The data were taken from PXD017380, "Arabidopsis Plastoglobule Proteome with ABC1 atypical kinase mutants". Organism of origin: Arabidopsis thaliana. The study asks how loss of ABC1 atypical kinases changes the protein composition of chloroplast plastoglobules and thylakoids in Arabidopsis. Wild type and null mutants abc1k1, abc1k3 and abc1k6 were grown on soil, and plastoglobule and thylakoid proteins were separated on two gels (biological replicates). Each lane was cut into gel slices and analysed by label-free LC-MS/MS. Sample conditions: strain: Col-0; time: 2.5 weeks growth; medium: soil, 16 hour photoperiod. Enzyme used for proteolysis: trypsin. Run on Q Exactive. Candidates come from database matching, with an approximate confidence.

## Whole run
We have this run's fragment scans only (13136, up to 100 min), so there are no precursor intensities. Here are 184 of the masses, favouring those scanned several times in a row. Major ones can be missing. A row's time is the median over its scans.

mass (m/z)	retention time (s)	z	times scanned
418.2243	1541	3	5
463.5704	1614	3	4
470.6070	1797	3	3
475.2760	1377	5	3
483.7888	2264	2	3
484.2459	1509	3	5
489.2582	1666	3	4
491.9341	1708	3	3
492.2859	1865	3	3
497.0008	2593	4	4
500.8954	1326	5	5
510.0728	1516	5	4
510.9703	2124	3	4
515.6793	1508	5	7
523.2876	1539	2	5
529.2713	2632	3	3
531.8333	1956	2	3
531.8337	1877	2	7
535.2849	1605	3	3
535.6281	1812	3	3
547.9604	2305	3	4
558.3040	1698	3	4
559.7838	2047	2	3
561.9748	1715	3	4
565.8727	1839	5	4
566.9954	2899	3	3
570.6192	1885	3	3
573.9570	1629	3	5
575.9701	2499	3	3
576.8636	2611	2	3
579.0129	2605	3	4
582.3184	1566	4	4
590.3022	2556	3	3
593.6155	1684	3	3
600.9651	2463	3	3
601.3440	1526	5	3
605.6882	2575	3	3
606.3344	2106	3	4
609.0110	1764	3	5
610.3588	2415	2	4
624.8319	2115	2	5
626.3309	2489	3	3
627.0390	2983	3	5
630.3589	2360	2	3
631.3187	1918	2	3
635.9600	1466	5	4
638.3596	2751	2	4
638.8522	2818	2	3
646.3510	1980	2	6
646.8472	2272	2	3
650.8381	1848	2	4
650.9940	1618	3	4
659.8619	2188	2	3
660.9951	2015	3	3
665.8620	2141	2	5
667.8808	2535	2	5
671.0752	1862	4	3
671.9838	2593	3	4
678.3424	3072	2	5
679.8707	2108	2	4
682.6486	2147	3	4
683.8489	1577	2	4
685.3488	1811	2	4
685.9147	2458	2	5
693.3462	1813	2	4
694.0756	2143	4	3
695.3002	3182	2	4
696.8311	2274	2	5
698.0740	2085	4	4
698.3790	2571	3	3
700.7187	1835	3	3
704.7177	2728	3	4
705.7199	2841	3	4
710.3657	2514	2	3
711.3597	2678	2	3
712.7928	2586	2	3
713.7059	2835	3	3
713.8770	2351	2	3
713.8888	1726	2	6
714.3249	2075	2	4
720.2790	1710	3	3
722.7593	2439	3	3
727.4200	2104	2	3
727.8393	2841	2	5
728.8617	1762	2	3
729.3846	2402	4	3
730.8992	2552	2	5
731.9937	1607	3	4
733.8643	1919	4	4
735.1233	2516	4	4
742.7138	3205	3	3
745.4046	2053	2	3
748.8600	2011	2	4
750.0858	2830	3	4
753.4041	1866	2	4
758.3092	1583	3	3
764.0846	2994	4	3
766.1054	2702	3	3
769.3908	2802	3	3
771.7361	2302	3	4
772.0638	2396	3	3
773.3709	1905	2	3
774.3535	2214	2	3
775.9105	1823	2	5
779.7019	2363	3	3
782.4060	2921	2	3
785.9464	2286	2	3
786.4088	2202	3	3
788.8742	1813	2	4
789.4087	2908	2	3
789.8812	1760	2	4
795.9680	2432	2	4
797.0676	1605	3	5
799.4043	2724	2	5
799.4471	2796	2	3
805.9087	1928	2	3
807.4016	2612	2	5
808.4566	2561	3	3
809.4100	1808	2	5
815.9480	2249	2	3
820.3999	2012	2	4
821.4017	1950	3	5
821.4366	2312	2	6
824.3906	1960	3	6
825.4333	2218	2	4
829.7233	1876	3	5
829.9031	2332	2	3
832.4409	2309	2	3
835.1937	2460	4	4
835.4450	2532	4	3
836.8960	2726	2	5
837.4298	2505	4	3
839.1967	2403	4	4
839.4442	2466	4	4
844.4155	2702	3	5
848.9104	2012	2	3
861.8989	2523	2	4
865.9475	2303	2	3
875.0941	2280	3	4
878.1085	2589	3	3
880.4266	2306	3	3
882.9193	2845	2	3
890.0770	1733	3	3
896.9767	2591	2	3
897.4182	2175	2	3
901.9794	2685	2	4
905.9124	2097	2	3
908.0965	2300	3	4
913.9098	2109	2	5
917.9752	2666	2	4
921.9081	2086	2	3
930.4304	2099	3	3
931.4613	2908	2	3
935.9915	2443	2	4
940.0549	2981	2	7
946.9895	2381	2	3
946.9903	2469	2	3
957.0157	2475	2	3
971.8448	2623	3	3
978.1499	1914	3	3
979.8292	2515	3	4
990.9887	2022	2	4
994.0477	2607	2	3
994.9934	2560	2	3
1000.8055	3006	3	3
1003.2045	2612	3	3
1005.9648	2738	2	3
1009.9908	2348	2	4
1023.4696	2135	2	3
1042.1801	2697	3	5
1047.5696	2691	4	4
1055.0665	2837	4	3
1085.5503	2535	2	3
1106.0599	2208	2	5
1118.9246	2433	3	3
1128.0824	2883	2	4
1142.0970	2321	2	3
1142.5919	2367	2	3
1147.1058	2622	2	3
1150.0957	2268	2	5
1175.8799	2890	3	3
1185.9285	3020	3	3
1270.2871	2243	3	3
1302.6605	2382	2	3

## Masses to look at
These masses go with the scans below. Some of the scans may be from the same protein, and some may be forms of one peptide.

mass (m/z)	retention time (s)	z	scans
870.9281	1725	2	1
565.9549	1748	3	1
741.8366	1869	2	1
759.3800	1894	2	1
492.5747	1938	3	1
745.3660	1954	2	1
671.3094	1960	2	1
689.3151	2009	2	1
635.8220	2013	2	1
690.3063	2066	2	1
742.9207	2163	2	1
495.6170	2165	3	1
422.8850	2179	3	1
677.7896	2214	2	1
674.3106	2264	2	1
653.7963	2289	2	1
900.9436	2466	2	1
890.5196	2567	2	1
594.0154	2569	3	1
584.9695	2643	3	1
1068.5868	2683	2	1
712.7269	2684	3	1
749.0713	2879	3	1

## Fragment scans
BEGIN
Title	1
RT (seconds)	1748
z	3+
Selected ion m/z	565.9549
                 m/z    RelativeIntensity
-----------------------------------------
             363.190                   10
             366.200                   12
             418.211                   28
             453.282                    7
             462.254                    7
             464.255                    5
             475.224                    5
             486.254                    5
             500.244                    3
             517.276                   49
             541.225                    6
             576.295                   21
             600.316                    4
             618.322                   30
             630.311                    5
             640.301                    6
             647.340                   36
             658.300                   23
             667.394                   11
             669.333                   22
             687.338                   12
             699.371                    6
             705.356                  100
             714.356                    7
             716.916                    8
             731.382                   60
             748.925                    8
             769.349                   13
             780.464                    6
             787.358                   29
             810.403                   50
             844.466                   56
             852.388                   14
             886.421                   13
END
Ranked matches:
- KQLM[+15.9949]VDLM[+15.9949]STVENR (probable, 90%)
Protein: Red chlorophyll catabolite reductase, chloroplastic (RCCR, Q8LDU4)
Annotated peaks:
y3+: 418.211
b4-CH4SO+: 453.282
internal LM[+15.9949]VD: 475.224
y4-NH3+: 500.244
b4+: 517.276
y5-H2O+: 600.316
y5+: 618.322
y6-H2O+: 687.338
y6+: 705.356
b6-NH3+: 714.356
b6+: 731.382
b7-CH4SO+: 780.464
b7+: 844.466
y7+: 852.388
Probably co-isolated: DLKEGDEVYANVSEK [z=3] - y3+ 363.190, b4+ 486.254, y6+ 647.340, y7+ 810.403, b8+ 886.421

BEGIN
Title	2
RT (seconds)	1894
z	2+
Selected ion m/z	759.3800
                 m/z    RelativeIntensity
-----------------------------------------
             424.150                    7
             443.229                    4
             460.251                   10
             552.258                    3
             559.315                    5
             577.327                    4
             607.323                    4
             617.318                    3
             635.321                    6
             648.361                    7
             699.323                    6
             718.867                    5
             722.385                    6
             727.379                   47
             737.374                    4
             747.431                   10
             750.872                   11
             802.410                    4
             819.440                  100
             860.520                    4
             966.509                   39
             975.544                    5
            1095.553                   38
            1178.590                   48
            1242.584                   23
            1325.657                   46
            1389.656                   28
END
Ranked matches:
- KFM[+15.9949]EFPYVSPTR (confident, 99%)
Protein: Red chlorophyll catabolite reductase, chloroplastic (RCCR, Q8LDU4)
Annotated peaks:
y4-NH3+: 443.229
y4+: 460.251
b4+: 552.258
y5+: 559.315
b5-CH4SO+: 635.321
b5+: 699.323
y6+: 722.385
parent-CH4SO++: 727.379
parent-NH3++: 750.872
y7-NH3+: 802.410
y7+: 819.440
y8+: 966.509
y9+: 1095.553
y10-CH4SO+: 1178.590
b10+: 1242.584
y11-CH4SO+: 1325.657
y11+: 1389.656

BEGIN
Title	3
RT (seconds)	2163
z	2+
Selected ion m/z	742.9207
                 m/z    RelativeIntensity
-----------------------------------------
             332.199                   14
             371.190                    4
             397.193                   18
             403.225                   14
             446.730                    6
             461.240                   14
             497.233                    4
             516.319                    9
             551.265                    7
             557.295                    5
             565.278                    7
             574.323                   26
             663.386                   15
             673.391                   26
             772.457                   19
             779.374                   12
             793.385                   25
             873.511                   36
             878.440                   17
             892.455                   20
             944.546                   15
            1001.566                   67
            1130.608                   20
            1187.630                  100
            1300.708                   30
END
Ranked matches:
- ALLGEGATVVLEGQK (confident, 99%)
Protein: Epimerase family protein SDR39U1 homolog, chloroplastic (GC1, Q9SJU9)
Annotated peaks:
y3+: 332.199
y4+: 461.240
y5-NH3+: 557.295
y5+: 574.323
y6+: 673.391
y7+: 772.457
y8+: 873.511
y9+: 944.546
y10+: 1001.566
y11+: 1130.608
y12+: 1187.630
y13+: 1300.708

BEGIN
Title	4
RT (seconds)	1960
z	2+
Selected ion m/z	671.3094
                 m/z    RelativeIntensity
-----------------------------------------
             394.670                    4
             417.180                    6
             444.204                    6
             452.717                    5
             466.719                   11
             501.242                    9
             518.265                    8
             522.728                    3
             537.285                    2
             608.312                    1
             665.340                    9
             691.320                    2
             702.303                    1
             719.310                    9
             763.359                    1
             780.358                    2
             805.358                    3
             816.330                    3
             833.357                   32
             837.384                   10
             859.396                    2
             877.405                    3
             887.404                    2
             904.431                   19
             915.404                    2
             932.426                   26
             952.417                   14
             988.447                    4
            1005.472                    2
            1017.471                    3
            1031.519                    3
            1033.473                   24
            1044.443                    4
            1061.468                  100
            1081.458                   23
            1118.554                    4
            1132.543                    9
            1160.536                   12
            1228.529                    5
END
Ranked matches:
- RSEQW[+31.9898]NVEVY (probable, 90%)
Protein: Ferredoxin--NADP reductase, leaf isozyme 1, chloroplastic (LFNR1, Q9FKW6)
Annotated peaks:
b6++: 417.180
b7++: 466.719
b4+: 501.242
b8-NH3++: 522.728
a5+: 691.320
b5+: 719.310
a6+: 805.358
b6-NH3+: 816.330
b6+: 833.357
a7+: 904.431
b7-NH3+: 915.404
b7+: 932.426
y7-NH3+: 952.417
a8+: 1033.473
b8-NH3+: 1044.443
b8+: 1061.468
y8-NH3+: 1081.458
a9+: 1132.543
b9+: 1160.536

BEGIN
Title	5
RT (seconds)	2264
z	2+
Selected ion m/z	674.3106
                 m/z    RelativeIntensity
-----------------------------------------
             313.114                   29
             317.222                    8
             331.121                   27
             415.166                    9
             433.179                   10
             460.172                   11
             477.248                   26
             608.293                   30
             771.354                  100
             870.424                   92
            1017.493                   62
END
Ranked matches:
- DNTFVYMC[+57.0215]GLK (confident, 99%)
Protein: Ferredoxin--NADP reductase, leaf isozyme 1, chloroplastic (LFNR1, Q9FKW6) (or a close relative)
Annotated peaks:
b3-H2O+: 313.114
y3+: 317.222
y4+: 477.248
y5+: 608.293
y6+: 771.354
y7+: 870.424
y8+: 1017.493

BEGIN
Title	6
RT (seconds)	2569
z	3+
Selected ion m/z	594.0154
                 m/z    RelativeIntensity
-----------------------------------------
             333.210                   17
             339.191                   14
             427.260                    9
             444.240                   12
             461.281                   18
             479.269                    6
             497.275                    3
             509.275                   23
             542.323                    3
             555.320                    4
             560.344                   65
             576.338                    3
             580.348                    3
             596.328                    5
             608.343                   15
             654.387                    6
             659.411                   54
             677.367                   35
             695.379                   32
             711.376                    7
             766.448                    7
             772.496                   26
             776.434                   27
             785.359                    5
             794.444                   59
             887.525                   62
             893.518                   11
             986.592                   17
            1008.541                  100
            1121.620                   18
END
Ranked matches:
- VPTPNVSVVDLVVQVSK (confident, 98%)
Protein: Glyceraldehyde-3-phosphate dehydrogenase GAPA1, chloroplastic (GAPA1, P25856) (or a close relative)
Annotated peaks:
internal VVDL: 427.260
internal PNVSV: 497.275
b5+: 509.275
y5+: 560.344
a6+: 580.348
b6+: 608.343
y6+: 659.411
b7-H2O+: 677.367
b7+: 695.379
a8+: 766.448
y7+: 772.496
b8-H2O+: 776.434
b8+: 794.444
y8+: 887.525
b9+: 893.518
y9+: 986.592
b10+: 1008.541
b11+: 1121.620

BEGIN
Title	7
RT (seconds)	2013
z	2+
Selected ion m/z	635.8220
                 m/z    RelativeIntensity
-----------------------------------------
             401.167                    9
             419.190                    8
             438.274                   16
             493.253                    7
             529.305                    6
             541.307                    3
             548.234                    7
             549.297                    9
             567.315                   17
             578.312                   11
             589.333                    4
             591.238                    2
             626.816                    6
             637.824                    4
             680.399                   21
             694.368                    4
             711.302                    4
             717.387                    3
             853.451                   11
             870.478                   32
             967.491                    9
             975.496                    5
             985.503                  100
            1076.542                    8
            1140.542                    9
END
Ranked matches:
- DGIDW[+3.9949]LEYKK (probable, 90%)
Protein: Ferredoxin--NADP reductase, leaf isozyme 1, chloroplastic (LFNR1, Q9FKW6)
Annotated peaks:
b4+: 401.167
y3+: 438.274
y7++: 493.253
internal DW[+3.9949]LE: 548.234
y4-H2O+: 549.297
y4+: 567.315
y9++: 578.312
b5+: 591.238
parent-H2O++: 626.816
y5+: 680.399
y6-NH3+: 853.451
y6+: 870.478
y7-H2O+: 967.491
y7+: 985.503

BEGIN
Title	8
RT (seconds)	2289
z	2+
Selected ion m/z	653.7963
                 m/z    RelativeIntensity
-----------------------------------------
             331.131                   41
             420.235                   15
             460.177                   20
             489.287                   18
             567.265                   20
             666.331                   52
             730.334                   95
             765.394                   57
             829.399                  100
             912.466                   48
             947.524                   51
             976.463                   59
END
Against scan 5, this peptide measures about 41.03 Da lighter. Moved by the same mass: that scan's y5+ to 567.265, y6+ to 730.334, y7+ to 829.399, y8+ to 976.463.
Ranked matches:
- DNTFVYM[+15.9949]CGLK (confident, 99%)
Protein: Ferredoxin--NADP reductase, leaf isozyme 1, chloroplastic (LFNR1, Q9FKW6) (or a close relative)
Annotated peaks:
b3+: 331.131
y4+: 420.235
b4-H2O+: 460.177
y5+: 567.265
y6-CH4SO+: 666.331
y6+: 730.334
y7+: 829.399
y8-CH4SO+: 912.466
y8+: 976.463

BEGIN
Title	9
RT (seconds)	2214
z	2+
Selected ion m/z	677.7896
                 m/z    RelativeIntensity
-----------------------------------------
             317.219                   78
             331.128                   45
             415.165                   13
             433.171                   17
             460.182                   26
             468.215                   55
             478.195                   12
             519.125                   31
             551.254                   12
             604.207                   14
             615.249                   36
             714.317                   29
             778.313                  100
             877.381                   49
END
Relative to scan 8, the neutral mass is about 47.99 Da heavier. The peaks in common include that scan's b3+. Moved by the same mass: that scan's y4+ to 468.215, y5+ to 615.249, y6+ to 778.313, y7+ to 877.381.
Ranked matches:
- DNTFVYM[+15.9949]C[+47.9847]GLK (likely, 80%)
Protein: Ferredoxin--NADP reductase, leaf isozyme 1, chloroplastic (LFNR1, Q9FKW6) (or a close relative), if the peptide is right
Annotated peaks:
y3+: 317.219
b3+: 331.128
b4-H2O+: 460.182
y4+: 468.215
b4+: 478.195
internal YM[+15.9949]C[+47.9847]G: 519.125
y5-CH4SO+: 551.254
y5+: 615.249
y6-CH4SO+: 714.317
y6+: 778.313
y7+: 877.381

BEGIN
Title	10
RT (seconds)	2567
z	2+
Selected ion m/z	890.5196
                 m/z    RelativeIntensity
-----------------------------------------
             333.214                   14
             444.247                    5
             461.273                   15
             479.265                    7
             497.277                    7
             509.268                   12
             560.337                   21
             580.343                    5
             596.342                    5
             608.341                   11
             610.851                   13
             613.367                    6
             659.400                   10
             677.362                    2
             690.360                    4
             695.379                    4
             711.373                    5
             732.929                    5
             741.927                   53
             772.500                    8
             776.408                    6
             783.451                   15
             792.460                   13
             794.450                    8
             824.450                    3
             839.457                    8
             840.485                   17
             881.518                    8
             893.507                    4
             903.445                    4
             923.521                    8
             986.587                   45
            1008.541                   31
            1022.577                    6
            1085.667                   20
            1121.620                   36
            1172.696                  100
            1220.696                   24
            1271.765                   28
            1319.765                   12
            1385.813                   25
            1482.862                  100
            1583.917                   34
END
The same neutral mass as scan 6, in a different charge state and at about the same time. Shared peaks include that scan's b8+, b9+, b10+, b11+, y5+, y6+, y7+ and y9+.
Ranked matches:
- VPTPNVSVVDLVVQVSK (confident, 99%)
Protein: Glyceraldehyde-3-phosphate dehydrogenase GAPA1, chloroplastic (GAPA1, P25856) (or a close relative)
Annotated peaks:
y3+: 333.214
y4-NH3+: 444.247
y4+: 461.273
internal PNVSV: 497.277
b5+: 509.268
y5+: 560.337
internal PNVSVV: 596.342
b6+: 608.341
y6+: 659.400
b7-H2O+: 677.362
b7+: 695.379
y14-H2O++: 732.929
y14++: 741.927
y7+: 772.500
y15-H2O++: 783.451
y15++: 792.460
b8+: 794.450
parent-H2O++: 881.518
b9+: 893.507
y9+: 986.587
b10+: 1008.541
y10+: 1085.667
b11+: 1121.620
y11+: 1172.696
b12+: 1220.696
y12+: 1271.765
b13+: 1319.765
y13+: 1385.813
y14+: 1482.862
y15+: 1583.917

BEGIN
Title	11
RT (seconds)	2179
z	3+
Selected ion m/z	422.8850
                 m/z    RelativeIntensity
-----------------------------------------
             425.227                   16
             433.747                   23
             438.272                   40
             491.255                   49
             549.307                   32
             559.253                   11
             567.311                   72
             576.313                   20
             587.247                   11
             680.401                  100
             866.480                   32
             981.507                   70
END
Against scan 7, the neutral mass is about 4.00 Da lighter. Recurring here: scan 7's y3+, y4+ and y5+. Moved by the same mass, divided by the ion's charge: that scan's b5+ to 587.247, y6+ to 866.480, y7+ to 981.507, y7++ to 491.255, y9++ to 576.313.
Ranked matches:
- DGIDWLEYKK (confident, 99%)
Protein: Ferredoxin--NADP reductase, leaf isozyme 1, chloroplastic (LFNR1, Q9FKW6)
Annotated peaks:
y6-NH3++: 425.227
y6++: 433.747
y3+: 438.272
y7++: 491.255
y4-H2O+: 549.307
a5+: 559.253
y4+: 567.311
y9++: 576.313
b5+: 587.247
y5+: 680.401
y6+: 866.480
y7+: 981.507

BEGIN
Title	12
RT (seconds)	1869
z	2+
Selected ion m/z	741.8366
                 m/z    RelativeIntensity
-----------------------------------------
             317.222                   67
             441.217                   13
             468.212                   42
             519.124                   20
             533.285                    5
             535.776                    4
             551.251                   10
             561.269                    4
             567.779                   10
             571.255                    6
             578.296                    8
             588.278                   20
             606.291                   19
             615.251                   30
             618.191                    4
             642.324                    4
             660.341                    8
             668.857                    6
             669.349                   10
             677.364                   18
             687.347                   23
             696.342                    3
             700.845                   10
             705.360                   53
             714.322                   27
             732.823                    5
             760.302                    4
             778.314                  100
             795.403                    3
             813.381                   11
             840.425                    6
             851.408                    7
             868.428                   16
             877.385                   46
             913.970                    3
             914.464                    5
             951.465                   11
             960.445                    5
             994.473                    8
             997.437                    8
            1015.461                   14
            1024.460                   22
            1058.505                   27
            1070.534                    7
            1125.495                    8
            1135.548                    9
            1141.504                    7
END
Ranked matches:
- KDNTFVYM[+15.9949]C[+47.9847]GLK (probable, 85%)
Protein: Ferredoxin--NADP reductase, leaf isozyme 1, chloroplastic (LFNR1, Q9FKW6) (or a close relative)
Annotated peaks:
y3+: 317.222
y4+: 468.212
internal YM[+15.9949]C[+47.9847]G: 519.124
y5-CH4SO+: 551.251
a5+: 578.296
b5-H2O+: 588.278
b5+: 606.291
y5+: 615.251
a6+: 677.364
b6-H2O+: 687.347
b6+: 705.360
y6-CH4SO+: 714.322
y6+: 778.314
y7-CH4SO+: 813.381
a7+: 840.425
b7+: 868.428
y7+: 877.385
b8-CH4SO+: 951.465
b8+: 1015.461
y8+: 1024.460
y9+: 1125.495

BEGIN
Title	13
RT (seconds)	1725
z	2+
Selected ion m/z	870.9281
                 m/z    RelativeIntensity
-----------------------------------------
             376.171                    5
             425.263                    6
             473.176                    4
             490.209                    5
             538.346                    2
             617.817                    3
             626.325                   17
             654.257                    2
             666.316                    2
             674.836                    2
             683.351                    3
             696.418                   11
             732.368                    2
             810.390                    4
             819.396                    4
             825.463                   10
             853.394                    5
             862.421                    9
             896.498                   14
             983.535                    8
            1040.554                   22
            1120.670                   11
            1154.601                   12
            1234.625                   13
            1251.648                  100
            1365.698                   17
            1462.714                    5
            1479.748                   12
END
Ranked matches:
- NFNNPNGSAEASLHIR (confident, 99%)
Protein: Red chlorophyll catabolite reductase, chloroplastic (RCCR, Q8LDU4)
Annotated peaks:
y3+: 425.263
b4-NH3+: 473.176
b4+: 490.209
y4+: 538.346
y12-NH3++: 617.817
y12++: 626.325
y13-NH3++: 674.836
y13++: 683.351
y6+: 696.418
y7+: 825.463
parent-NH3++: 862.421
y8+: 896.498
y9+: 983.535
y10+: 1040.554
y11+: 1154.601
y12-NH3+: 1234.625
y12+: 1251.648
y13+: 1365.698
y14-NH3+: 1462.714
y14+: 1479.748

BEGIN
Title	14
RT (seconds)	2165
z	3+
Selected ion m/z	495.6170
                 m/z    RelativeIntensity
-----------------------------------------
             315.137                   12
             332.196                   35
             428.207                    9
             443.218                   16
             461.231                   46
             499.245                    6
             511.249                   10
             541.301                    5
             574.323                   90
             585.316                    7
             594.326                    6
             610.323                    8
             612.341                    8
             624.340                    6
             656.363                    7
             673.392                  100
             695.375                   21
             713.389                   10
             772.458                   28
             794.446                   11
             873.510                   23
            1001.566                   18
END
Same neutral mass as scan 3, at another charge and at about the same time. Recurring here: that scan's y3+, y4+, y5+, y6+, y7+, y8+ and y10+.
Ranked matches:
- ALLGEGATVVLEGQK (confident, 99%)
Protein: Epimerase family protein SDR39U1 homolog, chloroplastic (GC1, Q9SJU9)
Annotated peaks:
y3+: 332.196
y4+: 461.231
b6+: 541.301
y5+: 574.323
y12-H2O++: 585.316
y12++: 594.326
b7+: 612.341
y6-NH3+: 656.363
y6+: 673.392
b8-H2O+: 695.375
b8+: 713.389
y7+: 772.458
b9-H2O+: 794.446
y8+: 873.510
y10+: 1001.566

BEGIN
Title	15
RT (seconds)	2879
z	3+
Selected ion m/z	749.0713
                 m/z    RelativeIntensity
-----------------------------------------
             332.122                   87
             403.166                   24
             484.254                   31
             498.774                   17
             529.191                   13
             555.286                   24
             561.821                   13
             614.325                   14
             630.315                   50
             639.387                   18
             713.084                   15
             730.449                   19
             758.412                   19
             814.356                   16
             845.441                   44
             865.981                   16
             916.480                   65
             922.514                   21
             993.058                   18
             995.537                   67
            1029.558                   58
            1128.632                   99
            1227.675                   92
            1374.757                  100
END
Ranked matches:
- [+42.0106]-AM[+15.9949]AALNQLFVVLASKPEQEK (confident, 99%)
Protein: T25N20.8 (Q9ZVZ5)
Annotated peaks:
b3+: 332.122
b4+: 403.166
y5+: 630.315
y6+: 758.412
y7+: 845.441
y8+: 916.480
y18++: 993.058
y9+: 1029.558
y10+: 1128.632
y11+: 1227.675
y12+: 1374.757

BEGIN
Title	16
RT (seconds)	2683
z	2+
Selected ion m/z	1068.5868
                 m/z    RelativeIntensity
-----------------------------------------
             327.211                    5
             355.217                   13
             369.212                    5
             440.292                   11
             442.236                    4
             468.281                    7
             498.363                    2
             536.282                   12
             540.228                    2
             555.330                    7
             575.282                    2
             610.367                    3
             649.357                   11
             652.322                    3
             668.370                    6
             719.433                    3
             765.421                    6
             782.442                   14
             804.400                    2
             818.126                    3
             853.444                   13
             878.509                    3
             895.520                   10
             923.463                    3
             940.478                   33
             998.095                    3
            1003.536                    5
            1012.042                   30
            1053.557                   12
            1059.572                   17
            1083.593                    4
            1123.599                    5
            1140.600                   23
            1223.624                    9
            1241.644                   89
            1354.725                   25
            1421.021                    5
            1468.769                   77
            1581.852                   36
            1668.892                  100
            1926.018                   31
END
Ranked matches:
- IPTGVSLNITSISGFLNSSTK (confident, 99%)
Protein: Red chlorophyll catabolite reductase, chloroplastic (RCCR, Q8LDU4)
Annotated peaks:
b4+: 369.212
b5+: 468.281
y6+: 649.357
b8-NH3+: 765.421
b8+: 782.442
y8+: 853.444
b9-NH3+: 878.509
b9+: 895.520
y9-NH3+: 923.463
y9+: 940.478
y20-NH3++: 1003.536
y20++: 1012.042
y10+: 1053.557
parent-H2O++: 1059.572
b11+: 1083.593
y11+: 1140.600
y12-H2O+: 1223.624
y12+: 1241.644
y13+: 1354.725
y14+: 1468.769
y15+: 1581.852
y16+: 1668.892
y19+: 1926.018

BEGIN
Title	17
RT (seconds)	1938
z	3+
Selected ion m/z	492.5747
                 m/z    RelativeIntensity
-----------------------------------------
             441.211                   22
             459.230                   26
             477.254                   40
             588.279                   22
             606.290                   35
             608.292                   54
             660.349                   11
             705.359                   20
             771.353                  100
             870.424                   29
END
Against scan 5, this peptide measures about 128.10 Da heavier. Shared peaks include scan 5's y4+, y5+, y6+ and y7+.
Ranked matches:
- KDNTFVYMC[+57.0215]GLK (probable, 90%)
Protein: Ferredoxin--NADP reductase, leaf isozyme 1, chloroplastic (LFNR1, Q9FKW6) (or a close relative)
Annotated peaks:
b4-H2O+: 441.211
y4+: 477.254
b5-H2O+: 588.279
b5+: 606.290
y5+: 608.292
b6+: 705.359
y6+: 771.353
y7+: 870.424

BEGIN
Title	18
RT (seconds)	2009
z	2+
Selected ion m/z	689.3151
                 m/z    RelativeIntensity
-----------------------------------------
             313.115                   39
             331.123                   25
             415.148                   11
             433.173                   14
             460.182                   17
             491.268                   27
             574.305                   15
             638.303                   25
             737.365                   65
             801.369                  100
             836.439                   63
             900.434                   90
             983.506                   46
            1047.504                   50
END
Relative to scan 8, the neutral mass is about 71.04 Da heavier. The peaks in common include that scan's b3+. Shifted by that mass: scan 8's y4+ to 491.268, y5+ to 638.303, y6+ to 801.369, y7+ to 900.434, y8+ to 1047.504.
Ranked matches:
- DNTFVYM[+15.9949]C[+71.0371]GLK (likely, 70%)
Protein: Ferredoxin--NADP reductase, leaf isozyme 1, chloroplastic (LFNR1, Q9FKW6) (or a close relative), if the peptide is right
Annotated peaks:
b3-H2O+: 313.115
b3+: 331.123
b4-H2O+: 460.182
y4+: 491.268
y5-CH4SO+: 574.305
y5+: 638.303
y6-CH4SO+: 737.365
y6+: 801.369
y7-CH4SO+: 836.439
y7+: 900.434
y8-CH4SO+: 983.506
y8+: 1047.504

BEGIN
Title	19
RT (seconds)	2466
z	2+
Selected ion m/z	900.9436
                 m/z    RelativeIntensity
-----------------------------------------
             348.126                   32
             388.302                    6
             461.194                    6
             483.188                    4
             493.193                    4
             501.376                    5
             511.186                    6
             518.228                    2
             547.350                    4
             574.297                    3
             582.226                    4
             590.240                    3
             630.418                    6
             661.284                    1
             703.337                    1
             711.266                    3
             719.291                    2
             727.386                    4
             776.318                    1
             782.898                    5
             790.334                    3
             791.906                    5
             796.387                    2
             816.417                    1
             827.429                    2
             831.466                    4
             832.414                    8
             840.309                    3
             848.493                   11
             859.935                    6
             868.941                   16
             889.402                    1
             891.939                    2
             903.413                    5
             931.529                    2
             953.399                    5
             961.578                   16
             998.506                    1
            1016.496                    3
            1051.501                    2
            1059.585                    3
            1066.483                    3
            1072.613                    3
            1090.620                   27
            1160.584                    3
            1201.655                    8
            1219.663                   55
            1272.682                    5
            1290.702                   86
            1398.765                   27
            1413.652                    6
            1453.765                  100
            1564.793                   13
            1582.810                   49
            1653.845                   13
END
Ranked matches:
- M[+15.9949]AEYAEELW[+31.9898]ELLKK (probable, 90%)
Protein: Ferredoxin--NADP reductase, leaf isozyme 1, chloroplastic (LFNR1, Q9FKW6)
Annotated peaks:
b3+: 348.126
internal EYAE: 493.193
y4+: 501.376
b4+: 511.186
b5-CH4SO+: 518.228
b5+: 582.226
y5+: 630.418
b6+: 711.266
y11++: 727.386
b7-CH4SO+: 776.318
y12-H2O++: 782.898
y12++: 791.906
y13++: 827.429
y6-NH3+: 831.466
b7+: 840.309
y6+: 848.493
parent-CH4SO++: 868.941
b8-CH4SO+: 889.402
parent-H2O++: 891.939
b8+: 953.399
y7+: 961.578
y8-H2O+: 1072.613
y8+: 1090.620
y9-H2O+: 1201.655
y9+: 1219.663
y10-H2O+: 1272.682
y10+: 1290.702
y11+: 1453.765
y12-H2O+: 1564.793
y12+: 1582.810
y13+: 1653.845

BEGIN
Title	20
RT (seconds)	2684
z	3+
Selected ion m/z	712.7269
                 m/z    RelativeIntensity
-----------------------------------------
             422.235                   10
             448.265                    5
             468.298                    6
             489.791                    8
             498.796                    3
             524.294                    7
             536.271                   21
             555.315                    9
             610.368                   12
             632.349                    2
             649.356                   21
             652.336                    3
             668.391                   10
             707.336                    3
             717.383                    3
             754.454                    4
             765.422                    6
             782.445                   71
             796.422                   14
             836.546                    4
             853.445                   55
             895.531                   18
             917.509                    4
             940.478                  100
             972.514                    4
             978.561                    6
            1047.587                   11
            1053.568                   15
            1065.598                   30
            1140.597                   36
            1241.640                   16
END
The same neutral mass as scan 16, at another charge and at about the same time. Recurring here: that scan's b8+, b9+, y6+, y8+, y9+, y10+, y11+ and y12+.
Ranked matches:
- IPTGVSLNITSISGFLNSSTK (confident, 99%)
Protein: Red chlorophyll catabolite reductase, chloroplastic (RCCR, Q8LDU4)
Annotated peaks:
y5+: 536.271
b6+: 555.315
y6+: 649.356
a8+: 754.454
b8-NH3+: 765.422
b8+: 782.445
y7+: 796.422
y8+: 853.445
b9+: 895.531
y9+: 940.478
b10-H2O+: 978.561
y10+: 1053.568
b11-H2O+: 1065.598
y11+: 1140.597
y12+: 1241.640

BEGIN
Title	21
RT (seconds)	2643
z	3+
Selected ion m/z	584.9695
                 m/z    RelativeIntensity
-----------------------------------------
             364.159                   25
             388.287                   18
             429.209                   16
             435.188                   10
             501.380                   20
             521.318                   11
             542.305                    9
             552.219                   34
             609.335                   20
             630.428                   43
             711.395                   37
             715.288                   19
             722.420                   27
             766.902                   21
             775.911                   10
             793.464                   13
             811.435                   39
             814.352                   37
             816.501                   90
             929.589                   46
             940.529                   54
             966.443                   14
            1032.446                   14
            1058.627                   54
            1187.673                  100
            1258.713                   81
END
Ranked matches:
- MAEYAEELWELLKK (confident, 99%)
Protein: Ferredoxin--NADP reductase, leaf isozyme 1, chloroplastic (LFNR1, Q9FKW6)
Annotated peaks:
internal AEYA: 435.188
y4+: 501.380
internal LWEL: 542.305
y5+: 630.428
y11++: 711.395
y12-H2O++: 766.902
y12++: 775.911
y13++: 811.435
y6+: 816.501
y7+: 929.589
y8+: 1058.627
y9+: 1187.673
y10+: 1258.713

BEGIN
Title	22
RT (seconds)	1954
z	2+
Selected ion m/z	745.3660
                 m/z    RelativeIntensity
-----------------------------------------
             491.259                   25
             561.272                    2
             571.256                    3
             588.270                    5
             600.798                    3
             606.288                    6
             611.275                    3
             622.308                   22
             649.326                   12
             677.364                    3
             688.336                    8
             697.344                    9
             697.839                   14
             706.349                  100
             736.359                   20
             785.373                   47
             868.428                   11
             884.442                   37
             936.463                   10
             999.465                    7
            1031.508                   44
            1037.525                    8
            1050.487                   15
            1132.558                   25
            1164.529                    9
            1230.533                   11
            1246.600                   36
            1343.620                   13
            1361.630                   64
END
Against scan 17, this peptide measures about 14.02 Da heavier. Shared peaks include scan 17's b5+. Moved by the same mass: scan 17's y5+ to 622.308, y6+ to 785.373, y7+ to 884.442.
Ranked matches:
- KDNTFVYMC[+71.0371]GLK (likely, 75%)
Protein: Ferredoxin--NADP reductase, leaf isozyme 1, chloroplastic (LFNR1, Q9FKW6) (or a close relative), if the peptide is right
Annotated peaks:
b5+: 606.288
y5+: 622.308
b6-NH3+: 688.336
parent-H2O++: 736.359
y6+: 785.373
b7+: 868.428
y7+: 884.442
b8+: 999.465
y8+: 1031.508
y9+: 1132.558
b10+: 1230.533
y10+: 1246.600
b11+: 1343.620
y11+: 1361.630

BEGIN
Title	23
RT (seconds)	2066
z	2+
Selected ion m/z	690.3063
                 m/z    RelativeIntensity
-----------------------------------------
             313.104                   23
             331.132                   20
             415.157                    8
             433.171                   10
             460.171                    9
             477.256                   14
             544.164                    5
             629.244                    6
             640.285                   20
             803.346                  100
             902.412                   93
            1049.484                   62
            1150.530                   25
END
Compared with scan 5, this peptide measures about 31.99 Da heavier. The peaks in common include that scan's y4+. Moved by the same mass: that scan's y5+ to 640.285, y6+ to 803.346, y7+ to 902.412, y8+ to 1049.484.
Ranked matches:
- DNTFVYM[+31.9898]C[+57.0215]GLK (probable, 90%)
Protein: Ferredoxin--NADP reductase, leaf isozyme 1, chloroplastic (LFNR1, Q9FKW6) (or a close relative)
Annotated peaks:
y4+: 477.256
y5+: 640.285
y6+: 803.346
y7+: 902.412
y8+: 1049.484
y9+: 1150.530

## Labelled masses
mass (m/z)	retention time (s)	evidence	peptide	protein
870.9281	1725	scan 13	NFNNPNGSAEASLHIR	RCCR
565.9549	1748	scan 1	KQLM[+15.9949]VDLM[+15.9949]STVENR	RCCR
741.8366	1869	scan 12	KDNTFVYM[+15.9949]C[+47.9847]GLK	LFNR1 (or a close relative)
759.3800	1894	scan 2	KFM[+15.9949]EFPYVSPTR	RCCR
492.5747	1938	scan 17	KDNTFVYMC[+57.0215]GLK	LFNR1 (or a close relative)
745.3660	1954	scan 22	KDNTFVYMC[+71.0371]GLK (uncertain)	LFNR1 (or a close relative), if the peptide is right
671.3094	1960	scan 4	RSEQW[+31.9898]NVEVY	LFNR1
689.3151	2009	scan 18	DNTFVYM[+15.9949]C[+71.0371]GLK (uncertain)	LFNR1 (or a close relative), if the peptide is right
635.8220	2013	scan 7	DGIDW[+3.9949]LEYKK	LFNR1
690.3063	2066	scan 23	DNTFVYM[+31.9898]C[+57.0215]GLK	LFNR1 (or a close relative)
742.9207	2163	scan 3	ALLGEGATVVLEGQK	GC1
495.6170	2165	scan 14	ALLGEGATVVLEGQK	GC1
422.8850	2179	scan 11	DGIDWLEYKK	LFNR1
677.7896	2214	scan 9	DNTFVYM[+15.9949]C[+47.9847]GLK (uncertain)	LFNR1 (or a close relative), if the peptide is right
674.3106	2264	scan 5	DNTFVYMC[+57.0215]GLK	LFNR1 (or a close relative)
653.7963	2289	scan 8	DNTFVYM[+15.9949]CGLK	LFNR1 (or a close relative)
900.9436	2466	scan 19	M[+15.9949]AEYAEELW[+31.9898]ELLKK	LFNR1
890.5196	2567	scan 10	VPTPNVSVVDLVVQVSK	GAPA1 (or a close relative)
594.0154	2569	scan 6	VPTPNVSVVDLVVQVSK	GAPA1 (or a close relative)
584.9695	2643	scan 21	MAEYAEELWELLKK	LFNR1
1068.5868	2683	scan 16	IPTGVSLNITSISGFLNSSTK	RCCR
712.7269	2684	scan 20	IPTGVSLNITSISGFLNSSTK	RCCR
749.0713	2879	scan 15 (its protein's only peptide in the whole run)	[+42.0106]-AM[+15.9949]AALNQLFVVLASKPEQEK	T25N20.8 (Q9ZVZ5) (rests on one peptide)

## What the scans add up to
- Scans 1, 2, 13, 16 and 20: 4 peptides of Red chlorophyll catabolite reductase, chloroplastic (RCCR, Q8LDU4). These scans cover residues 51-76, 92-107 and 127-147 of its 319 residues.
- Scans 4, 5, 7, 8, 11, 12, 17, 19, 21 and 23: 5 peptides of Ferredoxin--NADP reductase, leaf isozyme 1, chloroplastic (LFNR1, Q9FKW6). These scans cover residues 297-321, 338-347 and 351-360 of its 360 residues. 2 of the peptides could also come from a close relative. Scans 9, 18 and 22 may belong here too.